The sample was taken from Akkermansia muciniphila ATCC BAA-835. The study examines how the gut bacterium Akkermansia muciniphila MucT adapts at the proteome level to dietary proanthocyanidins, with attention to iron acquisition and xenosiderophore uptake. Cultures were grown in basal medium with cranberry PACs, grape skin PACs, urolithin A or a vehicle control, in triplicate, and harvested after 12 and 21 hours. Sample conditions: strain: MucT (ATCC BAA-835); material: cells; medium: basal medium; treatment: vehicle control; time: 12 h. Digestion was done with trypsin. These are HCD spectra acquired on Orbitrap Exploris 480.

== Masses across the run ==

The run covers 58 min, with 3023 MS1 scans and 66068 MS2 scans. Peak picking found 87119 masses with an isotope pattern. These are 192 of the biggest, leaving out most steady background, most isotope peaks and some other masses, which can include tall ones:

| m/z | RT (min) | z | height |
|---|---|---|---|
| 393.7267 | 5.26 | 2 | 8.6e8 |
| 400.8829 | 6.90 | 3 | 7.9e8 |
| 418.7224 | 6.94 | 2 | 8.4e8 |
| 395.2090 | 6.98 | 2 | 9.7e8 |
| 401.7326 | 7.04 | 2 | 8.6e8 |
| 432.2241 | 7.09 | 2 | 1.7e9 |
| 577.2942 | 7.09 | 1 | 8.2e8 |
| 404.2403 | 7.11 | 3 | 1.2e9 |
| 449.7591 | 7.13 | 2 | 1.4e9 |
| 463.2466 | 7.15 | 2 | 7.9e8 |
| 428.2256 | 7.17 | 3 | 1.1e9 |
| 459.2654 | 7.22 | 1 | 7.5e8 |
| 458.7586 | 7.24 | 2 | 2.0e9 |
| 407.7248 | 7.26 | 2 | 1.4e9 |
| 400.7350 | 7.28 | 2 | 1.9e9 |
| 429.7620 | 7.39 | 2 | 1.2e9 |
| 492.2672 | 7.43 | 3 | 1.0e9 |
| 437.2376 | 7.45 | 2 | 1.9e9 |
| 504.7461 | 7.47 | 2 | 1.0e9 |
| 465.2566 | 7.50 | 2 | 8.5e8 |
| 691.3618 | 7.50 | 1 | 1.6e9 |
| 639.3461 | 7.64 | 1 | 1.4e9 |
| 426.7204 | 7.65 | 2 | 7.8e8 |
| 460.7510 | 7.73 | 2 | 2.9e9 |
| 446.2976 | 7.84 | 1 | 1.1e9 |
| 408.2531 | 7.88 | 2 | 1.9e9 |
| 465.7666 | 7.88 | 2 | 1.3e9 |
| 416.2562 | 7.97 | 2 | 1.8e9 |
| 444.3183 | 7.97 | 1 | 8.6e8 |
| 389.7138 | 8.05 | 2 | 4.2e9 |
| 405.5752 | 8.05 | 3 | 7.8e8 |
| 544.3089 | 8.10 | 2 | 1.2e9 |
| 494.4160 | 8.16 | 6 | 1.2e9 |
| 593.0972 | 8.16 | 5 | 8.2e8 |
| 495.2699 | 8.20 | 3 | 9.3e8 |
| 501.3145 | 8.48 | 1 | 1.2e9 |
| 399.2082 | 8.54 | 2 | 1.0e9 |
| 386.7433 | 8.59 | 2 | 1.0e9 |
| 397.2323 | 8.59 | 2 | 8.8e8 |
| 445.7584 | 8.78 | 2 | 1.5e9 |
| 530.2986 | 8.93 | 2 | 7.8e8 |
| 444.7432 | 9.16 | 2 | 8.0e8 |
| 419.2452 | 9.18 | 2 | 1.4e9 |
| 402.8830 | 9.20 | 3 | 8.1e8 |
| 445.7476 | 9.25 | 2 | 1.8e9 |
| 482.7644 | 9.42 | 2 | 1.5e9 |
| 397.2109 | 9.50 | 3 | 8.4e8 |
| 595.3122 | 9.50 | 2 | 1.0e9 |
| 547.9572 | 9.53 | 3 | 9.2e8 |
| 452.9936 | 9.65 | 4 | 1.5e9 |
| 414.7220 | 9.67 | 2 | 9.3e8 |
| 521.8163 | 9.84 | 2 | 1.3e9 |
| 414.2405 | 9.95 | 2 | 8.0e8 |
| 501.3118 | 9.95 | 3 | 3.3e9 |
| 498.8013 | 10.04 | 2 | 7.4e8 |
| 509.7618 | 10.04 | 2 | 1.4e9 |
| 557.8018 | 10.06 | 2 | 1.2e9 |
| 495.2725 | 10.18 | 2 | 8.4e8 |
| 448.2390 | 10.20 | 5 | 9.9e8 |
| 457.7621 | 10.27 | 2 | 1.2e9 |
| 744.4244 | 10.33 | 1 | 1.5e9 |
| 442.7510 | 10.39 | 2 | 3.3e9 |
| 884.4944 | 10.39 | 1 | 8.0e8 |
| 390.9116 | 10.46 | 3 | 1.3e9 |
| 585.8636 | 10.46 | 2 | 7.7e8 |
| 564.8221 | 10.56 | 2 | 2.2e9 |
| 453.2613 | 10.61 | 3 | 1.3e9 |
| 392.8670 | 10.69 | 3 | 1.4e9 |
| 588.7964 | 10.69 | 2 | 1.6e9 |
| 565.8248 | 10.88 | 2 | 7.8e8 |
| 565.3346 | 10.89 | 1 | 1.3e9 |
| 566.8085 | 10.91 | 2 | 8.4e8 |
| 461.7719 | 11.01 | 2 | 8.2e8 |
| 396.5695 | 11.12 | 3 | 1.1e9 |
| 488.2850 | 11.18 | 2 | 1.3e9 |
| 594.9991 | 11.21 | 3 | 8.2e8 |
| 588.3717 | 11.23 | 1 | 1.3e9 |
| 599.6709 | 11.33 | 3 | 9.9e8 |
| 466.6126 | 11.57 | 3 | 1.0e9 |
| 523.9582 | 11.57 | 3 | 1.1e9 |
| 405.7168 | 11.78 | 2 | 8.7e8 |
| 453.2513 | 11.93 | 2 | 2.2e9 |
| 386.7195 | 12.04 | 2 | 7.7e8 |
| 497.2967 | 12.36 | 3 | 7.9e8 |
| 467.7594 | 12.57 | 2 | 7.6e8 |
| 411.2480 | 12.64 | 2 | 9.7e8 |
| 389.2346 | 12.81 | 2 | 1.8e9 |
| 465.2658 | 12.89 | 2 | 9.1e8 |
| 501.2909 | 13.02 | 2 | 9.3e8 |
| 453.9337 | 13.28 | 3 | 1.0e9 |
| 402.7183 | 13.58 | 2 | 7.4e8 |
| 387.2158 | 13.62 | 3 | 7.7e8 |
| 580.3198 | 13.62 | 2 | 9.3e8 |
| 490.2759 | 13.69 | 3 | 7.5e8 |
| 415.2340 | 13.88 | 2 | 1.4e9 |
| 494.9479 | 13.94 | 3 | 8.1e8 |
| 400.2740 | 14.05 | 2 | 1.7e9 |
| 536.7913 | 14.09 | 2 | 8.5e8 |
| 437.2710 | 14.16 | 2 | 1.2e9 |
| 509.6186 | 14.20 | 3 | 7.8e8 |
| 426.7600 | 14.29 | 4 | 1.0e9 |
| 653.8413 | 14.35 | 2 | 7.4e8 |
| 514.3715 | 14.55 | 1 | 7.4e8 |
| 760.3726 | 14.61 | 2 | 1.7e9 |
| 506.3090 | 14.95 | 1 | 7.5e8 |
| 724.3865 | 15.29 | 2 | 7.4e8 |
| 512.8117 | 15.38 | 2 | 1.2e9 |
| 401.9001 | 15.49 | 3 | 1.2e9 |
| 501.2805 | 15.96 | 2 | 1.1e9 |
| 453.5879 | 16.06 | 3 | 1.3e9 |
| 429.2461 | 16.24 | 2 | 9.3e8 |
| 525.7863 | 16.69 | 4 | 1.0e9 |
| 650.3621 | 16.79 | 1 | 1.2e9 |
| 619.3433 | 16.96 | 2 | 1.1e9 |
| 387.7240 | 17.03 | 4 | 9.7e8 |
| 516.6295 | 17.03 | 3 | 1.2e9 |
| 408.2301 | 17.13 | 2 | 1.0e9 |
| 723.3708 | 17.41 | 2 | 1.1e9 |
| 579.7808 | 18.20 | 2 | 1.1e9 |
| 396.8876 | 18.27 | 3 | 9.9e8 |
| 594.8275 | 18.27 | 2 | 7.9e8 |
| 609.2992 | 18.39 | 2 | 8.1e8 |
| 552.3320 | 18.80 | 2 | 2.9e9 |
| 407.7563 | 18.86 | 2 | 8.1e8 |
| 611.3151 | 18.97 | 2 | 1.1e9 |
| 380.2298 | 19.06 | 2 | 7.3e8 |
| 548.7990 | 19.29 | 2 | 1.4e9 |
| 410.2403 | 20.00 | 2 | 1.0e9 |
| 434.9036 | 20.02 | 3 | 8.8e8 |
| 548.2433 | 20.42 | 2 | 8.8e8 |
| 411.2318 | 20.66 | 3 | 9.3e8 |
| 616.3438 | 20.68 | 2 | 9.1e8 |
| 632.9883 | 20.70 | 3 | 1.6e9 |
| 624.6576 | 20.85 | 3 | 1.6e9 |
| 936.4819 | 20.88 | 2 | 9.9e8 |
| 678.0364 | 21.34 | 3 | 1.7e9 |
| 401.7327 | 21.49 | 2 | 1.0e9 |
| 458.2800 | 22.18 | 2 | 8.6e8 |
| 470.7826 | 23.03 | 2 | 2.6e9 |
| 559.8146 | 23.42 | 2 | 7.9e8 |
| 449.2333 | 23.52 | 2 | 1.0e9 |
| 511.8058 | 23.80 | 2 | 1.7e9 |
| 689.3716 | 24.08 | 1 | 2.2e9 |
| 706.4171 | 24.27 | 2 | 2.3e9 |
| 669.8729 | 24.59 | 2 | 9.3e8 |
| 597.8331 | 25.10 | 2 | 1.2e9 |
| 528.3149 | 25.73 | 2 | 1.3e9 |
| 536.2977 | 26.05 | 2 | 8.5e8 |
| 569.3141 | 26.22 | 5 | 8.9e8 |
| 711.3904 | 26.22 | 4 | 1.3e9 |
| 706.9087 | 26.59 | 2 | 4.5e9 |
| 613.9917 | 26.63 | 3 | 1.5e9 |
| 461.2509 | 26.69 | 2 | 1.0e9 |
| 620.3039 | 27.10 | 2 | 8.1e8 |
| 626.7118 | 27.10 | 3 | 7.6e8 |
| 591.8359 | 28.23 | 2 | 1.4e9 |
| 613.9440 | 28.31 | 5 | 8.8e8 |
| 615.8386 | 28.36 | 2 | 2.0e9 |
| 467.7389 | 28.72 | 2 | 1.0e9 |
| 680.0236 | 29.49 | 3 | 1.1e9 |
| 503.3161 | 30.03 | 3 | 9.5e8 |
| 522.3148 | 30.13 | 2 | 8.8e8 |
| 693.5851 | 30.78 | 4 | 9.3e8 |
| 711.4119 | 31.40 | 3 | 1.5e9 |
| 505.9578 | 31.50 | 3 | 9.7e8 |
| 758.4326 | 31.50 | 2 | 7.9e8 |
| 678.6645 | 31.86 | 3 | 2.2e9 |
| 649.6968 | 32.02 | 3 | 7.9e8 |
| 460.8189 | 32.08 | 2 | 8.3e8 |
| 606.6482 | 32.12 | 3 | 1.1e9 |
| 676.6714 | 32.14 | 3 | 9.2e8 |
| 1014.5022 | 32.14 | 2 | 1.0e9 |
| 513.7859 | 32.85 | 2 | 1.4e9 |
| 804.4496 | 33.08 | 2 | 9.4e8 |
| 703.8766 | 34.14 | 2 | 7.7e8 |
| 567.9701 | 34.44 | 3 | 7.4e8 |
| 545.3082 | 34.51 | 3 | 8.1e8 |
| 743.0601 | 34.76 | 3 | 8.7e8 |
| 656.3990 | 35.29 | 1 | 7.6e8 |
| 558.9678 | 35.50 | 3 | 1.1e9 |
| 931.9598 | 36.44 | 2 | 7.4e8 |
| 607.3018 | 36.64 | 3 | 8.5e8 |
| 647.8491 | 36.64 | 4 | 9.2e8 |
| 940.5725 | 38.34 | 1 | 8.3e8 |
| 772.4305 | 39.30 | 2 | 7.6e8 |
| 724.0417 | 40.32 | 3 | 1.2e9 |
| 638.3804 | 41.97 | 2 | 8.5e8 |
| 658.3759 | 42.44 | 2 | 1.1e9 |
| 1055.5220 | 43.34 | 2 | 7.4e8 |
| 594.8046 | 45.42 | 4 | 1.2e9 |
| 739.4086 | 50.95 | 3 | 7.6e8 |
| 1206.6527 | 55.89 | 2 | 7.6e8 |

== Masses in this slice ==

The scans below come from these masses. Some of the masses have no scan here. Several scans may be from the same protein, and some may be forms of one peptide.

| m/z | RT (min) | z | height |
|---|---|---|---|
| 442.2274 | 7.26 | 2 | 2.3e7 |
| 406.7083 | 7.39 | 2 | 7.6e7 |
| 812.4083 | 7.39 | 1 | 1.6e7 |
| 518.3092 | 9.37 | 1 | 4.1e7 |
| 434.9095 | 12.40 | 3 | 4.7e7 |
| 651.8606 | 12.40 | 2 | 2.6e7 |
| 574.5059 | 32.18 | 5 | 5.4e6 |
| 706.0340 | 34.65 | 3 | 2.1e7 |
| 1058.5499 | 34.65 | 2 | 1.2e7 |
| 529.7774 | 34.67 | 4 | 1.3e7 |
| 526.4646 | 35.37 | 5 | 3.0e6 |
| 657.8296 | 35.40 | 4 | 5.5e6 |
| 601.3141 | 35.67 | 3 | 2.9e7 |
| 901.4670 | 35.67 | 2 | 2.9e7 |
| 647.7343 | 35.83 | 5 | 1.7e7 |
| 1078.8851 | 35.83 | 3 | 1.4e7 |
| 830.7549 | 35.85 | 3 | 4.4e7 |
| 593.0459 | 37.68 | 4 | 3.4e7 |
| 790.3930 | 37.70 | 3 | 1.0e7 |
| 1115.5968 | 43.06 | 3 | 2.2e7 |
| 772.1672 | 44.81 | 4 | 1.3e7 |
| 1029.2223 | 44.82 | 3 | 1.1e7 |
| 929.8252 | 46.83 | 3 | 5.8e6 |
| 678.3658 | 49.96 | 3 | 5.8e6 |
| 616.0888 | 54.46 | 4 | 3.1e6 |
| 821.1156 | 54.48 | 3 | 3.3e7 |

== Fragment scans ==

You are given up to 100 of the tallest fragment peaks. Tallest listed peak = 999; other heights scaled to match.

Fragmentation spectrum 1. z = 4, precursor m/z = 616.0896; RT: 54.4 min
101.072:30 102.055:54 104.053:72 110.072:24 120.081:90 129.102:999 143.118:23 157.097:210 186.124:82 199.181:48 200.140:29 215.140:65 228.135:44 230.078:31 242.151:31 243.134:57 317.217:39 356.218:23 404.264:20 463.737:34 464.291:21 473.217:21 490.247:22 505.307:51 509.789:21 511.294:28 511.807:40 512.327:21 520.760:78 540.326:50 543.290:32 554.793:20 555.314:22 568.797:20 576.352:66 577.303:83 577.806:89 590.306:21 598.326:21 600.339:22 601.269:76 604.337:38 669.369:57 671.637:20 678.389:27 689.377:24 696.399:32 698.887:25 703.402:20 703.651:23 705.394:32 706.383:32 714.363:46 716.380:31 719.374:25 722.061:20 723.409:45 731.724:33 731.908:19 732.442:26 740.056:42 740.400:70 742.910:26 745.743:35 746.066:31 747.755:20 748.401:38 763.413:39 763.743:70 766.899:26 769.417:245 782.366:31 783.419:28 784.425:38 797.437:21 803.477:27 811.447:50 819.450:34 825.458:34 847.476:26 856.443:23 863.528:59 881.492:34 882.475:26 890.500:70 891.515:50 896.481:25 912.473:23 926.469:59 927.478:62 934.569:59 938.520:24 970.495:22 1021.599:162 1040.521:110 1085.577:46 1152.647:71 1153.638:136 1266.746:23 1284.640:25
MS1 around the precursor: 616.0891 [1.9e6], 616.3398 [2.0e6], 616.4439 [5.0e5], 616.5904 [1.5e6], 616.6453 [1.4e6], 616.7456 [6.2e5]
Ion assignments: [(317.217, "y3+"), (464.291, "y4+"), (863.528, "y8+"), (934.569, "y9+"), (1021.599, "y10+"), (1152.647, "y11+"), (783.419, "y15++"), (157.097, "b2+"), (228.135, "b3+"), (825.458, "b8+"), (896.481, "b9+"), (129.102, "a2+"), (200.140, "a3+"), (242.151, "internal VAA"), (101.072, "Q immonium"), (102.055, "E immonium"), (104.053, "M immonium"), (120.081, "F immonium")]
Likeliest peptide: GVAARLQEAADNLMSAGKTLFGKI
Conf.: highly likely
Other possibilities: nothing close
From: Fructose-bisphosphate aldolase (Amuc_0721, B2UQ23)

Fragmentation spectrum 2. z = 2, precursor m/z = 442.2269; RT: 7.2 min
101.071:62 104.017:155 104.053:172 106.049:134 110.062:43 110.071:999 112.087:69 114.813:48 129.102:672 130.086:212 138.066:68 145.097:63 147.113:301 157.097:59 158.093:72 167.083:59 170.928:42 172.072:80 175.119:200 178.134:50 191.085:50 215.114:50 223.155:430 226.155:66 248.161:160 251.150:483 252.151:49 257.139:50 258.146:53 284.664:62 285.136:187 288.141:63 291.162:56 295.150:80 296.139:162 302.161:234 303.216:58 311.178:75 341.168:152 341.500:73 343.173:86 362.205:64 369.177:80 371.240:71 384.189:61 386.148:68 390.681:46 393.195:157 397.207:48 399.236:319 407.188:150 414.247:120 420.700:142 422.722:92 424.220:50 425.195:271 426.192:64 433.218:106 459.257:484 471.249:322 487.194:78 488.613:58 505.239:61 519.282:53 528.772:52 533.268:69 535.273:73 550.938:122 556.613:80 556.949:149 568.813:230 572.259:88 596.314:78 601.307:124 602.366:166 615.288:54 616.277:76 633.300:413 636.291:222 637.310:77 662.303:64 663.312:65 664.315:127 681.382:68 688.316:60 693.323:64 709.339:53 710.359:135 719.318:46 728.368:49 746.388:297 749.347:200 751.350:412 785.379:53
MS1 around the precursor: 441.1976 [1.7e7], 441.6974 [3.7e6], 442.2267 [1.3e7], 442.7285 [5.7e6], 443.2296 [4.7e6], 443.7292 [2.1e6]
Ion assignments: [(147.113, "y1+"), (248.161, "y2+"), (362.205, "y3+"), (459.257, "y4+"), (633.300, "y5+"), (746.388, "y6+"), (251.150, "b2+"), (425.195, "b3+"), (636.291, "b5+"), (369.177, "b6++"), (129.102, "y1-H2O+"), (130.086, "y1-NH3+"), (615.288, "y5-H2O+"), (616.277, "y5-NH3+"), (728.368, "y6-H2O+"), (407.188, "b3-H2O+"), (719.318, "b6-H2O+"), (223.155, "a2+"), (397.207, "a3+"), (433.218, "precursor-H2O++"), (386.148, "internal C(+71.04)PN"), (487.194, "internal C(+71.04)PNT"), (110.071, "H immonium")]
Likeliest peptide: HLC(+71.04)PNTK
Conf.: highly likely
Other possibilities: nothing close
From: L-threonine 3-dehydrogenase (tdh, B2UMC7)

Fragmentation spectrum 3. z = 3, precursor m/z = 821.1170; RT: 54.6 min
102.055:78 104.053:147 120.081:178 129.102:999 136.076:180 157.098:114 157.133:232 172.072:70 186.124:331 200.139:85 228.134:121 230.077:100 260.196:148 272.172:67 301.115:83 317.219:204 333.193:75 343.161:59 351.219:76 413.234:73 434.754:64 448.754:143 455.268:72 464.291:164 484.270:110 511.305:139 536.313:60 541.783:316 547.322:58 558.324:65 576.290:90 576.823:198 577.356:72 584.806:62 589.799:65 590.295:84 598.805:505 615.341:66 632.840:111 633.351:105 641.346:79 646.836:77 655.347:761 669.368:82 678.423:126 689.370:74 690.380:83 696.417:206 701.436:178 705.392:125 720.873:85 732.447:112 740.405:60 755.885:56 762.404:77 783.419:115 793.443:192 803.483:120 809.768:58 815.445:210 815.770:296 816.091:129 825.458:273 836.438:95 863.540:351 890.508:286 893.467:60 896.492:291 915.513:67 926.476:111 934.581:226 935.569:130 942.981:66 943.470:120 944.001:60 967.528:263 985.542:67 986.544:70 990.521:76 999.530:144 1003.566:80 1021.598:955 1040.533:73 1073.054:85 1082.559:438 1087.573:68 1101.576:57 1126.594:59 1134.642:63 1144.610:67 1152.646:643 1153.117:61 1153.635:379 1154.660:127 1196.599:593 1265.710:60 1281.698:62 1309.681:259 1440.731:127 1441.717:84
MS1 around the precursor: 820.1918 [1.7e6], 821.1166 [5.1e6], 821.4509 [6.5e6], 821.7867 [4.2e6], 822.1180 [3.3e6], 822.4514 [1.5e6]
The same neutral mass as scan 1, at another charge and at about the same time. The peaks in common include that scan's b9+, y3+, y4+, y8+, y9+, y10+, y11+ and y15++.
Ion assignments: [(260.196, "y2+"), (317.219, "y3+"), (464.291, "y4+"), (678.423, "y6+"), (863.540, "y8+"), (934.581, "y9+"), (1021.598, "y10+"), (511.305, "y10++"), (1152.646, "y11+"), (576.823, "y11++"), (1265.710, "y12+"), (690.380, "y13++"), (783.419, "y15++"), (1153.117, "y22++"), (157.098, "b2+"), (228.134, "b3+"), (455.268, "b5+"), (696.417, "b7+"), (825.458, "b8+"), (413.234, "b8++"), (896.492, "b9+"), (448.754, "b9++"), (967.528, "b10+"), (484.270, "b10++"), (1082.559, "b11+"), (541.783, "b11++"), (1196.599, "b12+"), (598.805, "b12++"), (1309.681, "b13+"), (655.347, "b13++"), (1440.731, "b14+"), (720.873, "b14++"), (942.981, "b19++"), (999.530, "b20++"), (1073.054, "b21++"), (1101.576, "b22++"), (1134.642, "y11-H2O+"), (1144.610, "y22-NH3++"), (589.799, "b12-H2O++"), (590.295, "b12-NH3++"), (646.836, "b13-NH3++"), (990.521, "b20-H2O++"), (129.102, "a2+"), (200.139, "a3+"), (1281.698, "a13+"), (815.445, "precursor-NH3+++"), (186.124, "internal GK"), (230.077, "internal DN"), (301.115, "internal ADN"), (333.193, "internal FGK"), (343.161, "internal DNL"), (102.055, "E immonium"), (104.053, "M immonium"), (120.081, "F immonium")]
Likeliest peptide: GVAARLQEAADNLMSAGKTLFGKI
Conf.: almost certain
Other possibilities: nothing close
From: Fructose-bisphosphate aldolase (Amuc_0721, B2UQ23)

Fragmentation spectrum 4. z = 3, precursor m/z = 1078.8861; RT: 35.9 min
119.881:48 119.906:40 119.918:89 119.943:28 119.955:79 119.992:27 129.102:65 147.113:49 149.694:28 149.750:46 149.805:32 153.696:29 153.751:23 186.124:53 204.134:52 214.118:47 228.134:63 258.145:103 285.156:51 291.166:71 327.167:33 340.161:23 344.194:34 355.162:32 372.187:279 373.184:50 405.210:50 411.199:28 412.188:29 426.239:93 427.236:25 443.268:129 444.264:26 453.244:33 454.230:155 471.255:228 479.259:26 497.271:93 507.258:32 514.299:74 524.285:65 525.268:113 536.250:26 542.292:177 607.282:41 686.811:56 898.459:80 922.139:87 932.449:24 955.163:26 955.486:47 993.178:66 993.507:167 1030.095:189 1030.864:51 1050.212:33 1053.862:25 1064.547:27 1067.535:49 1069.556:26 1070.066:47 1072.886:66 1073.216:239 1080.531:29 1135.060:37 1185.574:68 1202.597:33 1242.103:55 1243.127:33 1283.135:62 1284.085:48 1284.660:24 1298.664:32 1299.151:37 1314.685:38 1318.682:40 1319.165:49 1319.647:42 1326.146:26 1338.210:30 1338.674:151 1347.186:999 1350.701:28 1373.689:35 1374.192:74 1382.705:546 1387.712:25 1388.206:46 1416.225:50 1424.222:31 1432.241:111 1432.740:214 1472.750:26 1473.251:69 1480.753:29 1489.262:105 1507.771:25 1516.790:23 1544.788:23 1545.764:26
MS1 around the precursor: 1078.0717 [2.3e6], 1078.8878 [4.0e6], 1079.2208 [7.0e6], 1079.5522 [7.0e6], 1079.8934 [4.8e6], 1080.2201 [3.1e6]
Ion assignments: [(147.113, "y1+"), (204.134, "y2+"), (291.166, "y3+"), (405.210, "y4+"), (536.250, "y5+"), (607.282, "y6+"), (686.811, "y12++"), (1135.060, "y19++"), (1185.574, "y20++"), (1242.103, "y21++"), (1298.664, "y22++"), (1347.186, "y23++"), (1382.705, "y24++"), (1432.241, "y25++"), (1489.262, "y26++"), (993.178, "y26+++"), (1545.764, "y27++"), (1030.864, "y27+++"), (258.145, "b3+"), (372.187, "b4+"), (471.255, "b5+"), (542.292, "b6+"), (1314.685, "b23++"), (1472.750, "b26++"), (1544.788, "b28++"), (129.102, "y1-H2O+"), (186.124, "y2-H2O+"), (1338.674, "y23-NH3++"), (1373.689, "y24-H2O++"), (1374.192, "y24-NH3++"), (1480.753, "y26-NH3++"), (355.162, "b4-NH3+"), (453.244, "b5-H2O+"), (454.230, "b5-NH3+"), (524.285, "b6-H2O+"), (525.268, "b6-NH3+"), (1507.771, "b27-NH3++"), (344.194, "a4+"), (514.299, "a6+"), (1072.886, "precursor-H2O+++"), (1073.216, "precursor-NH3+++"), (214.118, "internal NV"), (228.134, "internal LN"), (285.156, "internal GLN"), (993.507, "y26+++ isotope"), (1432.740, "y25++ isotope"), (1473.251, "b26++ isotope")]
Likeliest peptide: SGLNVAPIITHRLPYTEFREGFEAMNSGK
Conf.: almost certain
Other possibilities: nothing close
From: L-threonine 3-dehydrogenase (tdh, B2UMC7)

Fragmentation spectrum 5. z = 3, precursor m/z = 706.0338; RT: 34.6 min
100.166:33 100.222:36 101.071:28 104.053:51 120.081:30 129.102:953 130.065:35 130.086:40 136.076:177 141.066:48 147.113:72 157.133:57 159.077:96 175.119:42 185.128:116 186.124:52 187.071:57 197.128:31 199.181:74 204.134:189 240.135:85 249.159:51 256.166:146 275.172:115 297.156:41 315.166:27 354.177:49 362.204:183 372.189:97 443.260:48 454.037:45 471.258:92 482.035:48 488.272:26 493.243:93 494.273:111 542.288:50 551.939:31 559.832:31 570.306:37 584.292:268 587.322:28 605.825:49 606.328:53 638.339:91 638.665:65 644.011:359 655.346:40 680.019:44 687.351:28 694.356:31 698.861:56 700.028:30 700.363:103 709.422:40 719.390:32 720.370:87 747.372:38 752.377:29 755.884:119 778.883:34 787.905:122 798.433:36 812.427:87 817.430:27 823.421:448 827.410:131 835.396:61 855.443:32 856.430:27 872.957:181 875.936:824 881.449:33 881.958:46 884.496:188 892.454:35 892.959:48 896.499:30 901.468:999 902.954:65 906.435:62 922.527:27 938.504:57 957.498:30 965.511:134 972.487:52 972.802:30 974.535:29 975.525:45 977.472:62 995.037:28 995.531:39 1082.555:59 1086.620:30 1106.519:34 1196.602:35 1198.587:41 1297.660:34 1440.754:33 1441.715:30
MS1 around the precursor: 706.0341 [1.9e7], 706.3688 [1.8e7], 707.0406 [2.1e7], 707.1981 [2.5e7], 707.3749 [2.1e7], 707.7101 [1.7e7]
Ion assignments: [(147.113, "y1+"), (204.134, "y2+"), (275.172, "y3+"), (362.204, "y4+"), (493.243, "y5+"), (606.328, "y6+"), (720.370, "y7+"), (835.396, "y8+"), (906.435, "y9+"), (977.472, "y10+"), (1106.519, "y11+"), (752.377, "y14++"), (787.905, "y15++"), (823.421, "y16++"), (872.957, "y17++"), (901.468, "y18++"), (965.511, "y19++"), (644.011, "y19+++"), (187.071, "b2+"), (315.166, "b3+"), (372.189, "b4+"), (471.258, "b5+"), (542.288, "b6+"), (570.306, "b11++"), (605.825, "b12++"), (698.861, "b14++"), (755.884, "b15++"), (812.427, "b16++"), (129.102, "y1-H2O+"), (130.086, "y1-NH3+"), (186.124, "y2-H2O+"), (892.454, "y18-H2O++"), (892.959, "y18-NH3++"), (297.156, "b3-H2O+"), (354.177, "b4-H2O+"), (747.372, "b15-NH3++"), (159.077, "a2+"), (443.260, "a5+"), (700.028, "precursor-H2O+++"), (700.363, "precursor-NH3+++"), (101.071, "Q immonium"), (104.053, "M immonium")]
Likeliest peptide: GEKGVAARLQEAADNLMSAGK
Conf.: almost certain
Other possibilities: nothing close
From: Fructose-bisphosphate aldolase (Amuc_0721, B2UQ23)

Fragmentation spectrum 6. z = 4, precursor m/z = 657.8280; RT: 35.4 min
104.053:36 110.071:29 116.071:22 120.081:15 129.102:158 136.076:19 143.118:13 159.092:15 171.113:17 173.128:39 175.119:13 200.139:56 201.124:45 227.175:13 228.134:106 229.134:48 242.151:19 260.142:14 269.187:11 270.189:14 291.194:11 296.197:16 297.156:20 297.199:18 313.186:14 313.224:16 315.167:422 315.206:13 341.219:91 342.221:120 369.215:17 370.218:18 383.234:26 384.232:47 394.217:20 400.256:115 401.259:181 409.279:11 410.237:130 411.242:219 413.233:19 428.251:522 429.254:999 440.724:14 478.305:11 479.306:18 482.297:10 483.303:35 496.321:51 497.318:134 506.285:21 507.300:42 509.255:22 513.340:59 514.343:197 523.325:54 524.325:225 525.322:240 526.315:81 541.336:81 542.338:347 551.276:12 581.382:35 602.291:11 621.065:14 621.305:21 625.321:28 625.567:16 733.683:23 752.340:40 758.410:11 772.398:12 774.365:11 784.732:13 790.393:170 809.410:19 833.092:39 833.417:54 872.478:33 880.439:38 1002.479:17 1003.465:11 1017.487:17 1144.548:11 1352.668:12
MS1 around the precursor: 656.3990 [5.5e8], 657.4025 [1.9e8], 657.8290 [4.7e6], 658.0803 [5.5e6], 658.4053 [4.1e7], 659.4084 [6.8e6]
Ion assignments: [(175.119, "y1+"), (506.285, "y4+"), (621.305, "y5+"), (752.340, "y6+"), (880.439, "y7+"), (440.724, "y7++"), (1017.487, "y8+"), (509.255, "y8++"), (602.291, "y9++"), (733.683, "y17+++"), (790.393, "y19+++"), (833.092, "y20+++"), (260.142, "b2+"), (297.156, "b5++"), (104.053, "M immonium"), (110.071, "H immonium"), (120.081, "F immonium"), (136.076, "Y immonium"), (159.092, "W immonium")]
Likeliest peptide: MKGIYGREIFETWHKMDSMIR
Conf.: highly likely
Other possibilities: nothing close
From: L-threonine 3-dehydrogenase (tdh, B2UMC7)

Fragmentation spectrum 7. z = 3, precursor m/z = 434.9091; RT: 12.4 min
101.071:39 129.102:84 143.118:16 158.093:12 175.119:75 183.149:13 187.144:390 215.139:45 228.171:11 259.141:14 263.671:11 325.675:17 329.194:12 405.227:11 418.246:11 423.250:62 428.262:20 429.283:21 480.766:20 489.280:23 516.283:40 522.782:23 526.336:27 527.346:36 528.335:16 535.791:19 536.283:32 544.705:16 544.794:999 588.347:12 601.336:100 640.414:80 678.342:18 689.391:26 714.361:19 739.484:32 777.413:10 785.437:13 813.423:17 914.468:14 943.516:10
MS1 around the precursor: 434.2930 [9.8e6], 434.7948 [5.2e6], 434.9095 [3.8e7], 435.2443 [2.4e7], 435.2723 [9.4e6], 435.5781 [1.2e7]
Ion assignments: [(175.119, "y1+"), (489.280, "y4+"), (588.347, "y5+"), (689.391, "y6+"), (423.250, "y7++"), (480.766, "y8++"), (516.283, "y9++"), (544.794, "y10++"), (601.336, "y11++"), (215.139, "b2+"), (158.093, "y1-NH3+"), (259.141, "y2-NH3+"), (535.791, "y10-H2O++"), (536.283, "y10-NH3++"), (187.144, "a2+")]
Likeliest peptide: TLGADRTVNVTR
Conf.: almost certain
Other possibilities: nothing close
From: L-threonine 3-dehydrogenase (tdh, B2UMC7)
Likely interfering peptide: KVIVVPGR (2+), giving b2+ 228.171, y3+ 329.194, y4+ 428.262, y6+ 640.414, y7+ 739.484

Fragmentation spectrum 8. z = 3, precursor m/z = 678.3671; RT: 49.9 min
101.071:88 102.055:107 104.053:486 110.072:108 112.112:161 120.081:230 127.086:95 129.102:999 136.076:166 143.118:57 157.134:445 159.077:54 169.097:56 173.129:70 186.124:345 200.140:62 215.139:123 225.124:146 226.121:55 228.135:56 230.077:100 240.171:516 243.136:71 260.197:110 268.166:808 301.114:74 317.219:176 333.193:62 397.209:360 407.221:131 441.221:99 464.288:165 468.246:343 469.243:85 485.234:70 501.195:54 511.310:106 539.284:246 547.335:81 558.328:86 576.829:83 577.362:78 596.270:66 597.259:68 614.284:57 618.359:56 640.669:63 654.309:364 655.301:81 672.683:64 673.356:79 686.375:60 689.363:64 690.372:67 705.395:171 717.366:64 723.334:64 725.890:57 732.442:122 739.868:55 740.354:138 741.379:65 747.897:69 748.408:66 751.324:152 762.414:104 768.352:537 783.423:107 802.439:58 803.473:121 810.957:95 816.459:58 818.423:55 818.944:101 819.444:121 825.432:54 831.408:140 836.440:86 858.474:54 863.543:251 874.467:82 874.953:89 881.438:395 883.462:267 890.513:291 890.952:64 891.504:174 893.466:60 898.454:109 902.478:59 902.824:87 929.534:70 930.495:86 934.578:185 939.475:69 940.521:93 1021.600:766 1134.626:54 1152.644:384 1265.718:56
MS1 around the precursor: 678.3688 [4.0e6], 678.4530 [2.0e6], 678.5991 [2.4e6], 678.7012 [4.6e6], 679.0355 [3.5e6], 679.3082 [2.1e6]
Relative to scan 3, this peptide measures about 428.25 Da lighter. The peaks in common include that scan's y8+, y9+, y10+, y10++, y11+, y11++, y12+ and y15++. Shifted by that mass: that scan's b7+ to 268.166 (b2+ here), b8+ to 397.209 (b3+ here), b9+ to 468.246 (b4+ here), b10+ to 539.284 (b5+ here), b11+ to 654.309 (b6+ here).
Ion assignments: [(260.197, "y2+"), (317.219, "y3+"), (464.288, "y4+"), (863.543, "y8+"), (934.578, "y9+"), (1021.600, "y10+"), (511.310, "y10++"), (1152.644, "y11+"), (576.829, "y11++"), (1265.718, "y12+"), (747.897, "y14++"), (783.423, "y15++"), (818.944, "y16++"), (883.462, "y17++"), (268.166, "b2+"), (397.209, "b3+"), (468.246, "b4+"), (539.284, "b5+"), (654.309, "b6+"), (768.352, "b7+"), (881.438, "b8+"), (1134.626, "y11-H2O+"), (874.467, "y17-H2O++"), (874.953, "y17-NH3++"), (751.324, "b7-NH3+"), (112.112, "a1+"), (240.171, "a2+"), (740.354, "a7+"), (672.683, "precursor-NH3+++"), (159.077, "internal SA"), (186.124, "internal GK"), (200.140, "internal NL-CO"), (215.139, "internal TL"), (228.135, "internal NL"), (230.077, "internal DN"), (301.114, "internal ADN"), (333.193, "internal FGK"), (101.071, "Q immonium"), (102.055, "E immonium"), (104.053, "M immonium"), (120.081, "F immonium"), (819.444, "y16++ isotope")]
Likeliest peptide: (+26.02)-LQEAADNLMSAGKTLFGKI
Conf.: highly likely
Other possibilities: nothing close
From: Fructose-bisphosphate aldolase (Amuc_0721, B2UQ23)

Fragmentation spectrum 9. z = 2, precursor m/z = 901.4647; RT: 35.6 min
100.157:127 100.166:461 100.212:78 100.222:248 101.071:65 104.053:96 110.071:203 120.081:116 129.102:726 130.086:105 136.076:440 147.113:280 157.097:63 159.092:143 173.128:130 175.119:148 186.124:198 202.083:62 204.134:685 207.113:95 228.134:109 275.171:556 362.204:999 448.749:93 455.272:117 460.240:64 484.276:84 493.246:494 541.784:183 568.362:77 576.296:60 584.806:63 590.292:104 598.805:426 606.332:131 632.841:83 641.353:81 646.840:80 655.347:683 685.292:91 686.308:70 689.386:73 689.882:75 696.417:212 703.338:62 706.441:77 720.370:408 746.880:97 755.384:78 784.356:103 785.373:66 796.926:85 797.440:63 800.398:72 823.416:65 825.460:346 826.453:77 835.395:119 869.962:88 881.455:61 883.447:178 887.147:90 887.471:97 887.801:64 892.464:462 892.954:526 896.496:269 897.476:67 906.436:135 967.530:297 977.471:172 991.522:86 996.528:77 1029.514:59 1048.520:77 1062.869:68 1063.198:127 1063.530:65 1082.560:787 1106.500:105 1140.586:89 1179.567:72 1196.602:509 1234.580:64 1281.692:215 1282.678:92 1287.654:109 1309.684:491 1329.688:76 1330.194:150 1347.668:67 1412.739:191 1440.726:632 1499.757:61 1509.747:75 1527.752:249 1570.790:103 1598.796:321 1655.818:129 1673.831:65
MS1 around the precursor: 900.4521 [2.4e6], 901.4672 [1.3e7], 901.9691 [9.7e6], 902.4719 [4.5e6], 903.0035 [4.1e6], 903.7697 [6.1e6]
Against scan 5, the neutral mass is about 314.16 Da lighter. The peaks in common include scan 5's y4+, y5+, y6+, y7+, y8+, y9+, y10+ and y16++. Moved by the same mass, divided by the ion's charge: scan 5's b5+ to 157.097 (b2+ here), b12++ to 448.749 (b9++ here), b14++ to 541.784 (b11++ here), b15++ to 598.805 (b12++ here), b16++ to 655.347 (b13++ here).
Ion assignments: [(147.113, "y1+"), (204.134, "y2+"), (275.171, "y3+"), (362.204, "y4+"), (493.246, "y5+"), (606.332, "y6+"), (720.370, "y7+"), (835.395, "y8+"), (906.436, "y9+"), (977.471, "y10+"), (1234.580, "y12+"), (1347.668, "y13+"), (823.416, "y16++"), (157.097, "b2+"), (228.134, "b3+"), (455.272, "b5+"), (568.362, "b6+"), (696.417, "b7+"), (825.460, "b8+"), (896.496, "b9+"), (448.749, "b9++"), (967.530, "b10+"), (1082.560, "b11+"), (541.784, "b11++"), (1196.602, "b12+"), (598.805, "b12++"), (1309.684, "b13+"), (655.347, "b13++"), (1440.726, "b14+"), (1527.752, "b15+"), (1598.796, "b16+"), (1655.818, "b17+"), (130.086, "y1-NH3+"), (186.124, "y2-H2O+"), (703.338, "y7-NH3+"), (1179.567, "b12-NH3+"), (590.292, "b12-NH3++"), (646.840, "b13-NH3++"), (1509.747, "b15-H2O+"), (755.384, "b15-H2O++"), (129.102, "a2+"), (1281.692, "a13+"), (1412.739, "a14+"), (1499.757, "a15+"), (892.464, "precursor-H2O++"), (892.954, "precursor-NH3++"), (101.071, "Q immonium"), (104.053, "M immonium")]
Likeliest peptide: GVAARLQEAADNLMSAGK
Conf.: almost certain
Other possibilities: nothing close
From: Fructose-bisphosphate aldolase (Amuc_0721, B2UQ23)

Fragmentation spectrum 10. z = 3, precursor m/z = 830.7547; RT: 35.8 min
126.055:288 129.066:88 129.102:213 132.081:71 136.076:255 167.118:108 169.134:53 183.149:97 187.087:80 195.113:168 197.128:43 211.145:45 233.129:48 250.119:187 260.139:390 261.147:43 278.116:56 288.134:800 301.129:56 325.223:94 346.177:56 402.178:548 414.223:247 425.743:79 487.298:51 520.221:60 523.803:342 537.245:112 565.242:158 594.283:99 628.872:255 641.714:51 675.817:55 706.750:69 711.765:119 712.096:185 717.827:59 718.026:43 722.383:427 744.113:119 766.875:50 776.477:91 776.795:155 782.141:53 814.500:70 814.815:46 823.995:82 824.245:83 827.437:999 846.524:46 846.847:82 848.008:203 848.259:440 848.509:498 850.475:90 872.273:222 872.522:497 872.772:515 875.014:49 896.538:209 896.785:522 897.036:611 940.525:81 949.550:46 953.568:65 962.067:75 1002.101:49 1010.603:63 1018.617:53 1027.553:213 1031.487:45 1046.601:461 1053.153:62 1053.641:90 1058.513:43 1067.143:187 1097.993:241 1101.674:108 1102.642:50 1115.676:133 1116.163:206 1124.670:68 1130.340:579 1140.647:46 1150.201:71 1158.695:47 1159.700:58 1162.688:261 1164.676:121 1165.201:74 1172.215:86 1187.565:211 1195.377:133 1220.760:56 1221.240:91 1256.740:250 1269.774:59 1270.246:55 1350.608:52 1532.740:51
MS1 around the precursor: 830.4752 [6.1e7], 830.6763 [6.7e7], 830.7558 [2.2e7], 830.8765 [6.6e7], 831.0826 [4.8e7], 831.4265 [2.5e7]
Ion assignments: [(487.298, "y4+"), (827.437, "y7+"), (414.223, "y7++"), (940.525, "y8+"), (1027.553, "y9+"), (1140.647, "y10+"), (1058.513, "b11+"), (1187.565, "b12+"), (594.283, "b12++"), (675.817, "b13++"), (1532.740, "b15-H2O+"), (766.875, "b15-H2O++"), (129.102, "a2+"), (136.076, "Y immonium")]
Likeliest peptide: GVGVNRPGCFAEYLSIPQDNVVR
Conf.: highly likely
Other possibilities: nothing close
From: L-threonine 3-dehydrogenase (tdh, B2UMC7)
Likely interfering peptide: TWNYPPPPVIIRPQPPPPRPVPPSPIPLPVKPSLYRS (5+), giving b2+ 288.134, b3+ 402.178, b4+ 565.242, y6+ 722.383, y7+ 850.475, y8+ 949.550, y9+ 1046.601, y11+ 1256.740

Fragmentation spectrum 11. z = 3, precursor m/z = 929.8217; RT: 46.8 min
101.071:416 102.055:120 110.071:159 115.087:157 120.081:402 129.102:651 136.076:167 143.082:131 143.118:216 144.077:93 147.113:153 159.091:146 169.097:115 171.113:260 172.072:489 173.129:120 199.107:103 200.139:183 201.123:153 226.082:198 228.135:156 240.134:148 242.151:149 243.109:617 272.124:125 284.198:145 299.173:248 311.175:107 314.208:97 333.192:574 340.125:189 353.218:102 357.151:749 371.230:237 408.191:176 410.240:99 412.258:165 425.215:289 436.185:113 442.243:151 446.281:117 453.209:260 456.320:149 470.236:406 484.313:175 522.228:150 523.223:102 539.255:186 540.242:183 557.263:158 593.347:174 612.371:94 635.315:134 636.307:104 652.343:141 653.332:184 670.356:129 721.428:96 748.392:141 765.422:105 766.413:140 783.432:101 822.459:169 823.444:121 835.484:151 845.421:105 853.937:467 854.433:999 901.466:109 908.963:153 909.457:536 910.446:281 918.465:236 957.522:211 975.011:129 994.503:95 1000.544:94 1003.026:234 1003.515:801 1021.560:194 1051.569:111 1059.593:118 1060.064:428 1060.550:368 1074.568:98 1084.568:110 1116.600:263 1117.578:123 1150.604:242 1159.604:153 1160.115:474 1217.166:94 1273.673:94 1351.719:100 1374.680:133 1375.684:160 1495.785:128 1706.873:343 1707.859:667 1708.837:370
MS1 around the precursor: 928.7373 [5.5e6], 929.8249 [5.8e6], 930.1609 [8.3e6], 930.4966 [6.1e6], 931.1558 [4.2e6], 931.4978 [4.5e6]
Ion assignments: [(147.113, "y1+"), (333.192, "y2+"), (446.281, "y3+"), (593.347, "y4+"), (721.428, "y5+"), (835.484, "y6+"), (1021.560, "y7+"), (1150.604, "y8+"), (1706.873, "y14+"), (853.937, "y14++"), (1003.026, "y17++"), (1159.604, "y20++"), (172.072, "b2+"), (243.109, "b3+"), (357.151, "b4+"), (470.236, "b5+"), (557.263, "b6+"), (670.356, "b7+"), (783.432, "b8+"), (129.102, "y1-H2O+"), (845.421, "y14-NH3++"), (908.963, "y15-H2O++"), (909.457, "y15-NH3++"), (994.503, "y17-NH3++"), (226.082, "b3-NH3+"), (340.125, "b4-NH3+"), (453.209, "b5-NH3+"), (539.255, "b6-H2O+"), (540.242, "b6-NH3+"), (652.343, "b7-H2O+"), (653.332, "b7-NH3+"), (765.422, "b8-H2O+"), (766.413, "b8-NH3+"), (822.459, "b9-H2O+"), (823.444, "b9-NH3+"), (144.077, "a2+"), (442.243, "a5+"), (143.118, "internal LG-CO"), (171.113, "internal LG"), (173.129, "internal IS-CO"), (200.139, "internal NI-CO"), (201.123, "internal IS"), (228.135, "internal NI"), (242.151, "internal IQ"), (284.198, "internal LLG"), (299.173, "internal ANI"), (314.208, "internal ISL"), (371.230, "internal SLLG"), (412.258, "internal LGIQ"), (101.071, "Q immonium"), (102.055, "E immonium"), (120.081, "F immonium"), (159.091, "W immonium")]
Likeliest peptide: NGANISLLGIQPDGSSIEWNKFIWK
Conf.: almost certain
Other possibilities: nothing close
From: L-threonine 3-dehydrogenase (tdh, B2UMC7)

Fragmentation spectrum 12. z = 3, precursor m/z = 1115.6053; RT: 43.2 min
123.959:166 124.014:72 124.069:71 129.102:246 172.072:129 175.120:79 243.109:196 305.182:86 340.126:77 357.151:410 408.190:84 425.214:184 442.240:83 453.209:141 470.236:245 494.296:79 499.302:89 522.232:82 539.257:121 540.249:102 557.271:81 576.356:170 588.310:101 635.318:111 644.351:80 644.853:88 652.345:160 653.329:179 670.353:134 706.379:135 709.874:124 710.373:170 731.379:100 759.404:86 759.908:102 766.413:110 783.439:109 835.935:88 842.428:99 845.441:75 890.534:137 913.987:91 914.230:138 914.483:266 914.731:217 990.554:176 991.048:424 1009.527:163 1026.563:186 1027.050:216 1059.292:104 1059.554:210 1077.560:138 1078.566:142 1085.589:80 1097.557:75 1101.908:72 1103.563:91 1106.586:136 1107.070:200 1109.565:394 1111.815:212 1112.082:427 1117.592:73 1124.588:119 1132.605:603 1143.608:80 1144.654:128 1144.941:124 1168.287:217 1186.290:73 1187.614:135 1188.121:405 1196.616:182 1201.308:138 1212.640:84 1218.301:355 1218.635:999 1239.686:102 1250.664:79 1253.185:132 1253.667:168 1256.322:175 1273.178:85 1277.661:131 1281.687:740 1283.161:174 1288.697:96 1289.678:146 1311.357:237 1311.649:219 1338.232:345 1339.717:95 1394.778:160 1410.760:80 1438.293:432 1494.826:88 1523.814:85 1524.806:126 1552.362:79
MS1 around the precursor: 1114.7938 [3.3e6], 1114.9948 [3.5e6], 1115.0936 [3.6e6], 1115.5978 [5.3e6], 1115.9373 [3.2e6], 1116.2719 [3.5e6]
Against scan 11, this peptide measures about 557.35 Da heavier. The peaks in common include scan 11's b2+, b3+, b4+, b5+, b6+, b7+ and b8+. Moved by the same mass, divided by the ion's charge: scan 11's y2+ to 890.534 (y7+ here), y14++ to 1132.605 (y19++ here), y17++ to 1281.687 (y22++ here), y20++ to 1438.293 (y25++ here).
Ion assignments: [(576.356, "y5+"), (890.534, "y7+"), (1026.563, "y17++"), (1132.605, "y19++"), (1196.616, "y20++"), (1253.185, "y21++"), (1281.687, "y22++"), (1338.232, "y23++"), (1394.778, "y24++"), (1438.293, "y25++"), (1494.826, "y26++"), (172.072, "b2+"), (243.109, "b3+"), (357.151, "b4+"), (470.236, "b5+"), (557.271, "b6+"), (670.353, "b7+"), (783.439, "b8+"), (129.102, "y1-H2O+"), (1187.614, "y20-H2O++"), (1188.121, "y20-NH3++"), (1273.178, "y22-NH3++"), (340.126, "b4-NH3+"), (453.209, "b5-NH3+"), (539.257, "b6-H2O+"), (540.249, "b6-NH3+"), (652.345, "b7-H2O+"), (653.329, "b7-NH3+"), (766.413, "b8-NH3+"), (442.240, "a5+")]
Likeliest peptide: NGANISLLGIQPDGSSIEWNKFIWKGLKMK
Conf.: highly likely
Other possibilities: nothing close
From: L-threonine 3-dehydrogenase (tdh, B2UMC7)

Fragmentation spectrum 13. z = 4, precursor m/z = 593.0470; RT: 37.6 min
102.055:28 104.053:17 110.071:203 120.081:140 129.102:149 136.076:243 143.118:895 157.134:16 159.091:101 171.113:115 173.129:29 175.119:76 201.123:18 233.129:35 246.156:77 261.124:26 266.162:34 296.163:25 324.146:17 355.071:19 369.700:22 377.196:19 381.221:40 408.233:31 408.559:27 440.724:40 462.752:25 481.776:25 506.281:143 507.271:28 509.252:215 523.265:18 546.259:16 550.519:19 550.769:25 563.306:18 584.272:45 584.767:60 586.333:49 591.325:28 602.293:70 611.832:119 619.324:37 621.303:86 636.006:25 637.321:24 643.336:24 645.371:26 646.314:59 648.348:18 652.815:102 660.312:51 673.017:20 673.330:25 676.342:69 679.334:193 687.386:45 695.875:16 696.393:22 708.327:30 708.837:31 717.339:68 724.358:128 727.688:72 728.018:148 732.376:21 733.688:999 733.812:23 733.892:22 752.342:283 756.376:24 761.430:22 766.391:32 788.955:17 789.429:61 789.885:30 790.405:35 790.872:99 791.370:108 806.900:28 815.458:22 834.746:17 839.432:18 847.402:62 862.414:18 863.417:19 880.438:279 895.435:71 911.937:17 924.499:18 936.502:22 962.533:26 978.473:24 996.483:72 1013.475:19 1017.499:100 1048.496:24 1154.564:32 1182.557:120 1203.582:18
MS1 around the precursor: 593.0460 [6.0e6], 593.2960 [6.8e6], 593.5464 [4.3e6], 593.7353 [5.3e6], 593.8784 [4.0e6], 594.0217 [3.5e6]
Relative to scan 6, this peptide measures about 259.12 Da lighter. Recurring here: that scan's y5+, y6+, y7+, y7++, y8+, y8++, y9++ and y17+++.
Ion assignments: [(175.119, "y1+"), (506.281, "y4+"), (621.303, "y5+"), (752.342, "y6+"), (880.438, "y7+"), (440.724, "y7++"), (1017.499, "y8+"), (509.252, "y8++"), (1203.582, "y9+"), (602.293, "y9++"), (652.815, "y10++"), (717.339, "y11++"), (790.872, "y12++"), (911.937, "y14++"), (679.334, "y16+++"), (733.688, "y17+++"), (550.519, "y17++++"), (171.113, "b2+"), (676.342, "b6+"), (789.429, "b7+"), (936.502, "b8+"), (863.417, "y7-NH3+"), (708.327, "y11-H2O++"), (143.118, "a2+"), (648.348, "a6+"), (761.430, "a7+"), (266.162, "internal HK"), (324.146, "internal WH"), (377.196, "internal YGR"), (102.055, "E immonium"), (104.053, "M immonium"), (110.071, "H immonium"), (120.081, "F immonium"), (136.076, "Y immonium"), (159.091, "W immonium"), (550.769, "y17++++ isotope"), (791.370, "y12++ isotope")]
Likeliest peptide: GIYGREIFETWHKMDSMIR
Conf.: almost certain
Other possibilities: nothing close
From: L-threonine 3-dehydrogenase (tdh, B2UMC7)

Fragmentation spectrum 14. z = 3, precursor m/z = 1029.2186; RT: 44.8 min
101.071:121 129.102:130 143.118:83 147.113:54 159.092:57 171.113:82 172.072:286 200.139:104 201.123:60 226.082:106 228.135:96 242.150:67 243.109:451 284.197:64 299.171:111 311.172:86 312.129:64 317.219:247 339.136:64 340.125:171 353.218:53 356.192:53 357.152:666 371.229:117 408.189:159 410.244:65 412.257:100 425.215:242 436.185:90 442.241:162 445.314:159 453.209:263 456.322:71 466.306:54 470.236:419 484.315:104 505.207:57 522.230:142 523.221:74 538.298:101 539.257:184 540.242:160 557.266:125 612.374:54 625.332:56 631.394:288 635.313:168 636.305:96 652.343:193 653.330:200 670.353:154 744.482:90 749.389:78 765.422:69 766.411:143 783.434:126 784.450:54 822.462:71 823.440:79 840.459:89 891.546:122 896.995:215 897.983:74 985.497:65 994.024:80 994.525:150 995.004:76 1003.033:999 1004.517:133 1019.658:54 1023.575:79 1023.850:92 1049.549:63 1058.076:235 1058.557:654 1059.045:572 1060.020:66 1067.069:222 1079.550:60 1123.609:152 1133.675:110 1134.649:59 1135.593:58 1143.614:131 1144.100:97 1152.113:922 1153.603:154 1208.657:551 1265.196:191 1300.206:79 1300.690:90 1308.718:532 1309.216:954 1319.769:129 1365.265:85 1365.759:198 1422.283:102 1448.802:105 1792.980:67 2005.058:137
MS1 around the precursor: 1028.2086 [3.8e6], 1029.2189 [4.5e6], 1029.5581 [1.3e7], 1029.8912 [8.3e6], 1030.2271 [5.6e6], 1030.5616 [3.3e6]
Against scan 12, this peptide measures about 259.16 Da lighter. Shared peaks include that scan's b2+, b3+, b4+, b5+, b6+, b7+ and b8+. Moved by the same mass, divided by the ion's charge: scan 12's y17++ to 896.995 (y15++ here), y19++ to 1003.033 (y17++ here), y21++ to 1123.609 (y19++ here), y22++ to 1152.113 (y20++ here), y23++ to 1208.657 (y21++ here).
Ion assignments: [(147.113, "y1+"), (317.219, "y3+"), (445.314, "y4+"), (631.394, "y5+"), (744.482, "y6+"), (891.546, "y7+"), (1133.675, "y9+"), (1319.769, "y10+"), (1448.802, "y11+"), (1792.980, "y15+"), (896.995, "y15++"), (2005.058, "y17+"), (1003.033, "y17++"), (1067.069, "y18++"), (1123.609, "y19++"), (1152.113, "y20++"), (1208.657, "y21++"), (1265.196, "y22++"), (1308.718, "y23++"), (1365.265, "y24++"), (1422.283, "y25++"), (172.072, "b2+"), (243.109, "b3+"), (357.152, "b4+"), (470.236, "b5+"), (557.266, "b6+"), (670.353, "b7+"), (783.434, "b8+"), (840.459, "b9+"), (129.102, "y1-H2O+"), (994.024, "y17-H2O++"), (994.525, "y17-NH3++"), (1058.557, "y18-NH3++"), (1143.614, "y20-NH3++"), (1300.206, "y23-NH3++"), (226.082, "b3-NH3+"), (340.125, "b4-NH3+"), (453.209, "b5-NH3+"), (539.257, "b6-H2O+"), (540.242, "b6-NH3+"), (652.343, "b7-H2O+"), (653.330, "b7-NH3+"), (765.422, "b8-H2O+"), (766.411, "b8-NH3+"), (823.440, "b9-NH3+"), (442.241, "a5+"), (143.118, "internal LG-CO"), (171.113, "internal LG"), (200.139, "internal NI-CO"), (201.123, "internal IS"), (228.135, "internal NI"), (242.150, "internal IQ"), (284.197, "internal LLG"), (299.171, "internal ANI"), (356.192, "internal GANI"), (371.229, "internal SLLG"), (412.257, "internal LGIQ"), (101.071, "Q immonium"), (159.092, "W immonium"), (1309.216, "y23++ isotope"), (1365.759, "y24++ isotope")]
Likeliest peptide: NGANISLLGIQPDGSSIEWNKFIWKGLK
Conf.: almost certain
Other possibilities: nothing close
From: L-threonine 3-dehydrogenase (tdh, B2UMC7)

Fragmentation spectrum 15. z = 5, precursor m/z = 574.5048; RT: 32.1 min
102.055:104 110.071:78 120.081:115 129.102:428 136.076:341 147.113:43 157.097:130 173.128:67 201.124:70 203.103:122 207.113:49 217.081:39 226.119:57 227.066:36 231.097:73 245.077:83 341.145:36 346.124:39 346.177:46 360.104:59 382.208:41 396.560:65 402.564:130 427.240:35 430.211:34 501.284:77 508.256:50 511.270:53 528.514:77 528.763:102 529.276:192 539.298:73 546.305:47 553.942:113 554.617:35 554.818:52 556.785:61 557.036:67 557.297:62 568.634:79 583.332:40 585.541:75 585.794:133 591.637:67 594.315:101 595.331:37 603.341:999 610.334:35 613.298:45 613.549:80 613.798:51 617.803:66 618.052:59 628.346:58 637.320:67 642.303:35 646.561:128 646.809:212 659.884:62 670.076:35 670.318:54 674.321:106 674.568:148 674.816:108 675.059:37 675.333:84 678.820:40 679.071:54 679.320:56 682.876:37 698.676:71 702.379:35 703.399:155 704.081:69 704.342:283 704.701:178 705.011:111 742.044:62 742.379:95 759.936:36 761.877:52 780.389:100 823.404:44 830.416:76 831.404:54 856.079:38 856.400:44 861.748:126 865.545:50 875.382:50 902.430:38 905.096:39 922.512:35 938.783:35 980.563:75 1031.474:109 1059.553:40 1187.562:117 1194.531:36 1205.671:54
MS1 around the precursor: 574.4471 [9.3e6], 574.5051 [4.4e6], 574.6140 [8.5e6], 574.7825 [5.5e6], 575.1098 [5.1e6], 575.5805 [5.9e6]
Compared with scan 10, this peptide measures about 378.25 Da heavier. The peaks in common include scan 10's b12+. Shifted by that mass, divided by the ion's charge: that scan's y4+ to 865.545 (y7+ here), y7+ to 1205.671 (y10+ here), y7++ to 603.341 (y10++ here).
Ion assignments: [(147.113, "y1+"), (865.545, "y7+"), (980.563, "y8+"), (554.818, "y9++"), (1205.671, "y10+"), (603.341, "y10++"), (402.564, "y10+++"), (659.884, "y11++"), (703.399, "y12++"), (759.936, "y13++"), (157.097, "b2+"), (583.332, "b6+"), (1187.562, "b12+"), (546.305, "y9-NH3++"), (129.102, "a2+"), (341.145, "internal PQD"), (427.240, "internal GVNR"), (102.055, "E immonium"), (110.071, "H immonium"), (120.081, "F immonium"), (136.076, "Y immonium")]
Likeliest peptide: GVGVNRPGCFAEYLSIPQDNVVRIHK
Conf.: highly likely
Other possibilities: nothing close
From: L-threonine 3-dehydrogenase (tdh, B2UMC7)

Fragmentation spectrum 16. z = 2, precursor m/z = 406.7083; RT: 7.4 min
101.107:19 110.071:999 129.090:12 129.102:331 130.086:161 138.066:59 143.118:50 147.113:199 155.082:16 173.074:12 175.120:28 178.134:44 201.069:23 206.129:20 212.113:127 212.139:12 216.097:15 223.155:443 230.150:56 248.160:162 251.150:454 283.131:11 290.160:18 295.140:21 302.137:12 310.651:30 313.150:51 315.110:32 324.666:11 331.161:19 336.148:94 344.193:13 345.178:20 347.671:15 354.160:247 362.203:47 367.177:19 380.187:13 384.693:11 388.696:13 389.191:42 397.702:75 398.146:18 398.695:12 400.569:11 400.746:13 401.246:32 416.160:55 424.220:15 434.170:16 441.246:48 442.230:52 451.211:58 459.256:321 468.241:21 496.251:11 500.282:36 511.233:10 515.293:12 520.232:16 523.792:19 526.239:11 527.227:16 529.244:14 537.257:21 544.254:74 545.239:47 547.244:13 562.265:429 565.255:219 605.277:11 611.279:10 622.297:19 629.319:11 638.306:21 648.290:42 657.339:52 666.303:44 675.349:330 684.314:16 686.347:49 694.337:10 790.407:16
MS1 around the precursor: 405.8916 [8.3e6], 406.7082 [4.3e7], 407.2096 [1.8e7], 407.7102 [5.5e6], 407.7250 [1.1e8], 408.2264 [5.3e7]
Compared with scan 2, the neutral mass is about 71.04 Da lighter. The peaks in common include scan 2's b2+, y1+, y2+, y3+ and y4+. Shifted by that mass: scan 2's b3+ to 354.160, b5+ to 565.255, y5+ to 562.265, y6+ to 675.349.
Ion assignments: [(147.113, "y1+"), (248.160, "y2+"), (362.203, "y3+"), (459.256, "y4+"), (562.265, "y5+"), (675.349, "y6+"), (251.150, "b2+"), (354.160, "b3+"), (451.211, "b4+"), (565.255, "b5+"), (283.131, "b5++"), (666.303, "b6+"), (129.102, "y1-H2O+"), (130.086, "y1-NH3+"), (230.150, "y2-H2O+"), (344.193, "y3-H2O+"), (345.178, "y3-NH3+"), (441.246, "y4-H2O+"), (442.230, "y4-NH3+"), (544.254, "y5-H2O+"), (545.239, "y5-NH3+"), (657.339, "y6-H2O+"), (336.148, "b3-H2O+"), (547.244, "b5-H2O+"), (648.290, "b6-H2O+"), (223.155, "a2+"), (537.257, "a5+"), (638.306, "a6+"), (397.702, "precursor-H2O++"), (173.074, "internal CP-CO"), (201.069, "internal CP"), (216.097, "internal NT"), (295.140, "internal PNT-H2O"), (313.150, "internal PNT"), (315.110, "internal CPN"), (416.160, "internal CPNT"), (101.107, "K immonium"), (110.071, "H immonium")]
Likeliest peptide: HLCPNTK
Conf.: almost certain
Other possibilities: nothing close
From: L-threonine 3-dehydrogenase (tdh, B2UMC7)

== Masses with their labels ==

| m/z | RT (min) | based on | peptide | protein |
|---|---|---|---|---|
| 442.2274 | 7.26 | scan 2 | HLC(+71.04)PNTK | tdh |
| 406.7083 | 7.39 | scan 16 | HLCPNTK | tdh |
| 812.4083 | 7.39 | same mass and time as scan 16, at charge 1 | HLCPNTK | tdh |
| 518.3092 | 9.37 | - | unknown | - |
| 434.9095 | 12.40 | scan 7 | TLGADRTVNVTR | tdh |
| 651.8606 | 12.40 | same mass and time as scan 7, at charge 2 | TLGADRTVNVTR | tdh |
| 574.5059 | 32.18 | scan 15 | GVGVNRPGCFAEYLSIPQDNVVRIHK | tdh |
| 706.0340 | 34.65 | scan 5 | GEKGVAARLQEAADNLMSAGK | Fructose-bisphosphate aldolase (B2UQ23) |
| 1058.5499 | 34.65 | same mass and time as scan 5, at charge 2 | GEKGVAARLQEAADNLMSAGK | Fructose-bisphosphate aldolase (B2UQ23) |
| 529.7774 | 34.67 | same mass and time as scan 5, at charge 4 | GEKGVAARLQEAADNLMSAGK | Fructose-bisphosphate aldolase (B2UQ23) |
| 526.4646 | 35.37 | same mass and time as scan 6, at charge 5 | MKGIYGREIFETWHKMDSMIR | tdh |
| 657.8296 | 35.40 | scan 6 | MKGIYGREIFETWHKMDSMIR | tdh |
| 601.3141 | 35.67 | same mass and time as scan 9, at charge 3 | GVAARLQEAADNLMSAGK | Fructose-bisphosphate aldolase (B2UQ23) |
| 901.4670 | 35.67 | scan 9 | GVAARLQEAADNLMSAGK | Fructose-bisphosphate aldolase (B2UQ23) |
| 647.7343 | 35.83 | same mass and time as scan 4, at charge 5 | SGLNVAPIITHRLPYTEFREGFEAMNSGK | tdh |
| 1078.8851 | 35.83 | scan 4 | SGLNVAPIITHRLPYTEFREGFEAMNSGK | tdh |
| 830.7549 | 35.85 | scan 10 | GVGVNRPGCFAEYLSIPQDNVVR | tdh |
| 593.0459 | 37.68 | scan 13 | GIYGREIFETWHKMDSMIR | tdh |
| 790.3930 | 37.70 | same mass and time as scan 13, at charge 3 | GIYGREIFETWHKMDSMIR | tdh |
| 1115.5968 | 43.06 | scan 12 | NGANISLLGIQPDGSSIEWNKFIWKGLKMK | tdh |
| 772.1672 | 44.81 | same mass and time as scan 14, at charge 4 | NGANISLLGIQPDGSSIEWNKFIWKGLK | tdh |
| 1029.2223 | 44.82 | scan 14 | NGANISLLGIQPDGSSIEWNKFIWKGLK | tdh |
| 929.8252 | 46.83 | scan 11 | NGANISLLGIQPDGSSIEWNKFIWK | tdh |
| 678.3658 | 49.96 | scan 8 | (+26.02)-LQEAADNLMSAGKTLFGKI | Fructose-bisphosphate aldolase (B2UQ23) |
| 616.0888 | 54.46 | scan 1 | GVAARLQEAADNLMSAGKTLFGKI | Fructose-bisphosphate aldolase (B2UQ23) |
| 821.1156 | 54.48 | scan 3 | GVAARLQEAADNLMSAGKTLFGKI | Fructose-bisphosphate aldolase (B2UQ23) |

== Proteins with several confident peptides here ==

- Scans 1, 3, 5, 8 and 9: 4 peptides of Fructose-bisphosphate aldolase (Amuc_0721, B2UQ23). These scans cover residues 317-343 of its 343 residues.
- Scans 2, 4, 6, 7, 10, 11, 12, 13, 14, 15 and 16: 10 peptides of L-threonine 3-dehydrogenase (tdh, B2UMC7). These scans cover residues 108-140, 209-220 and 258-335 of its 345 residues.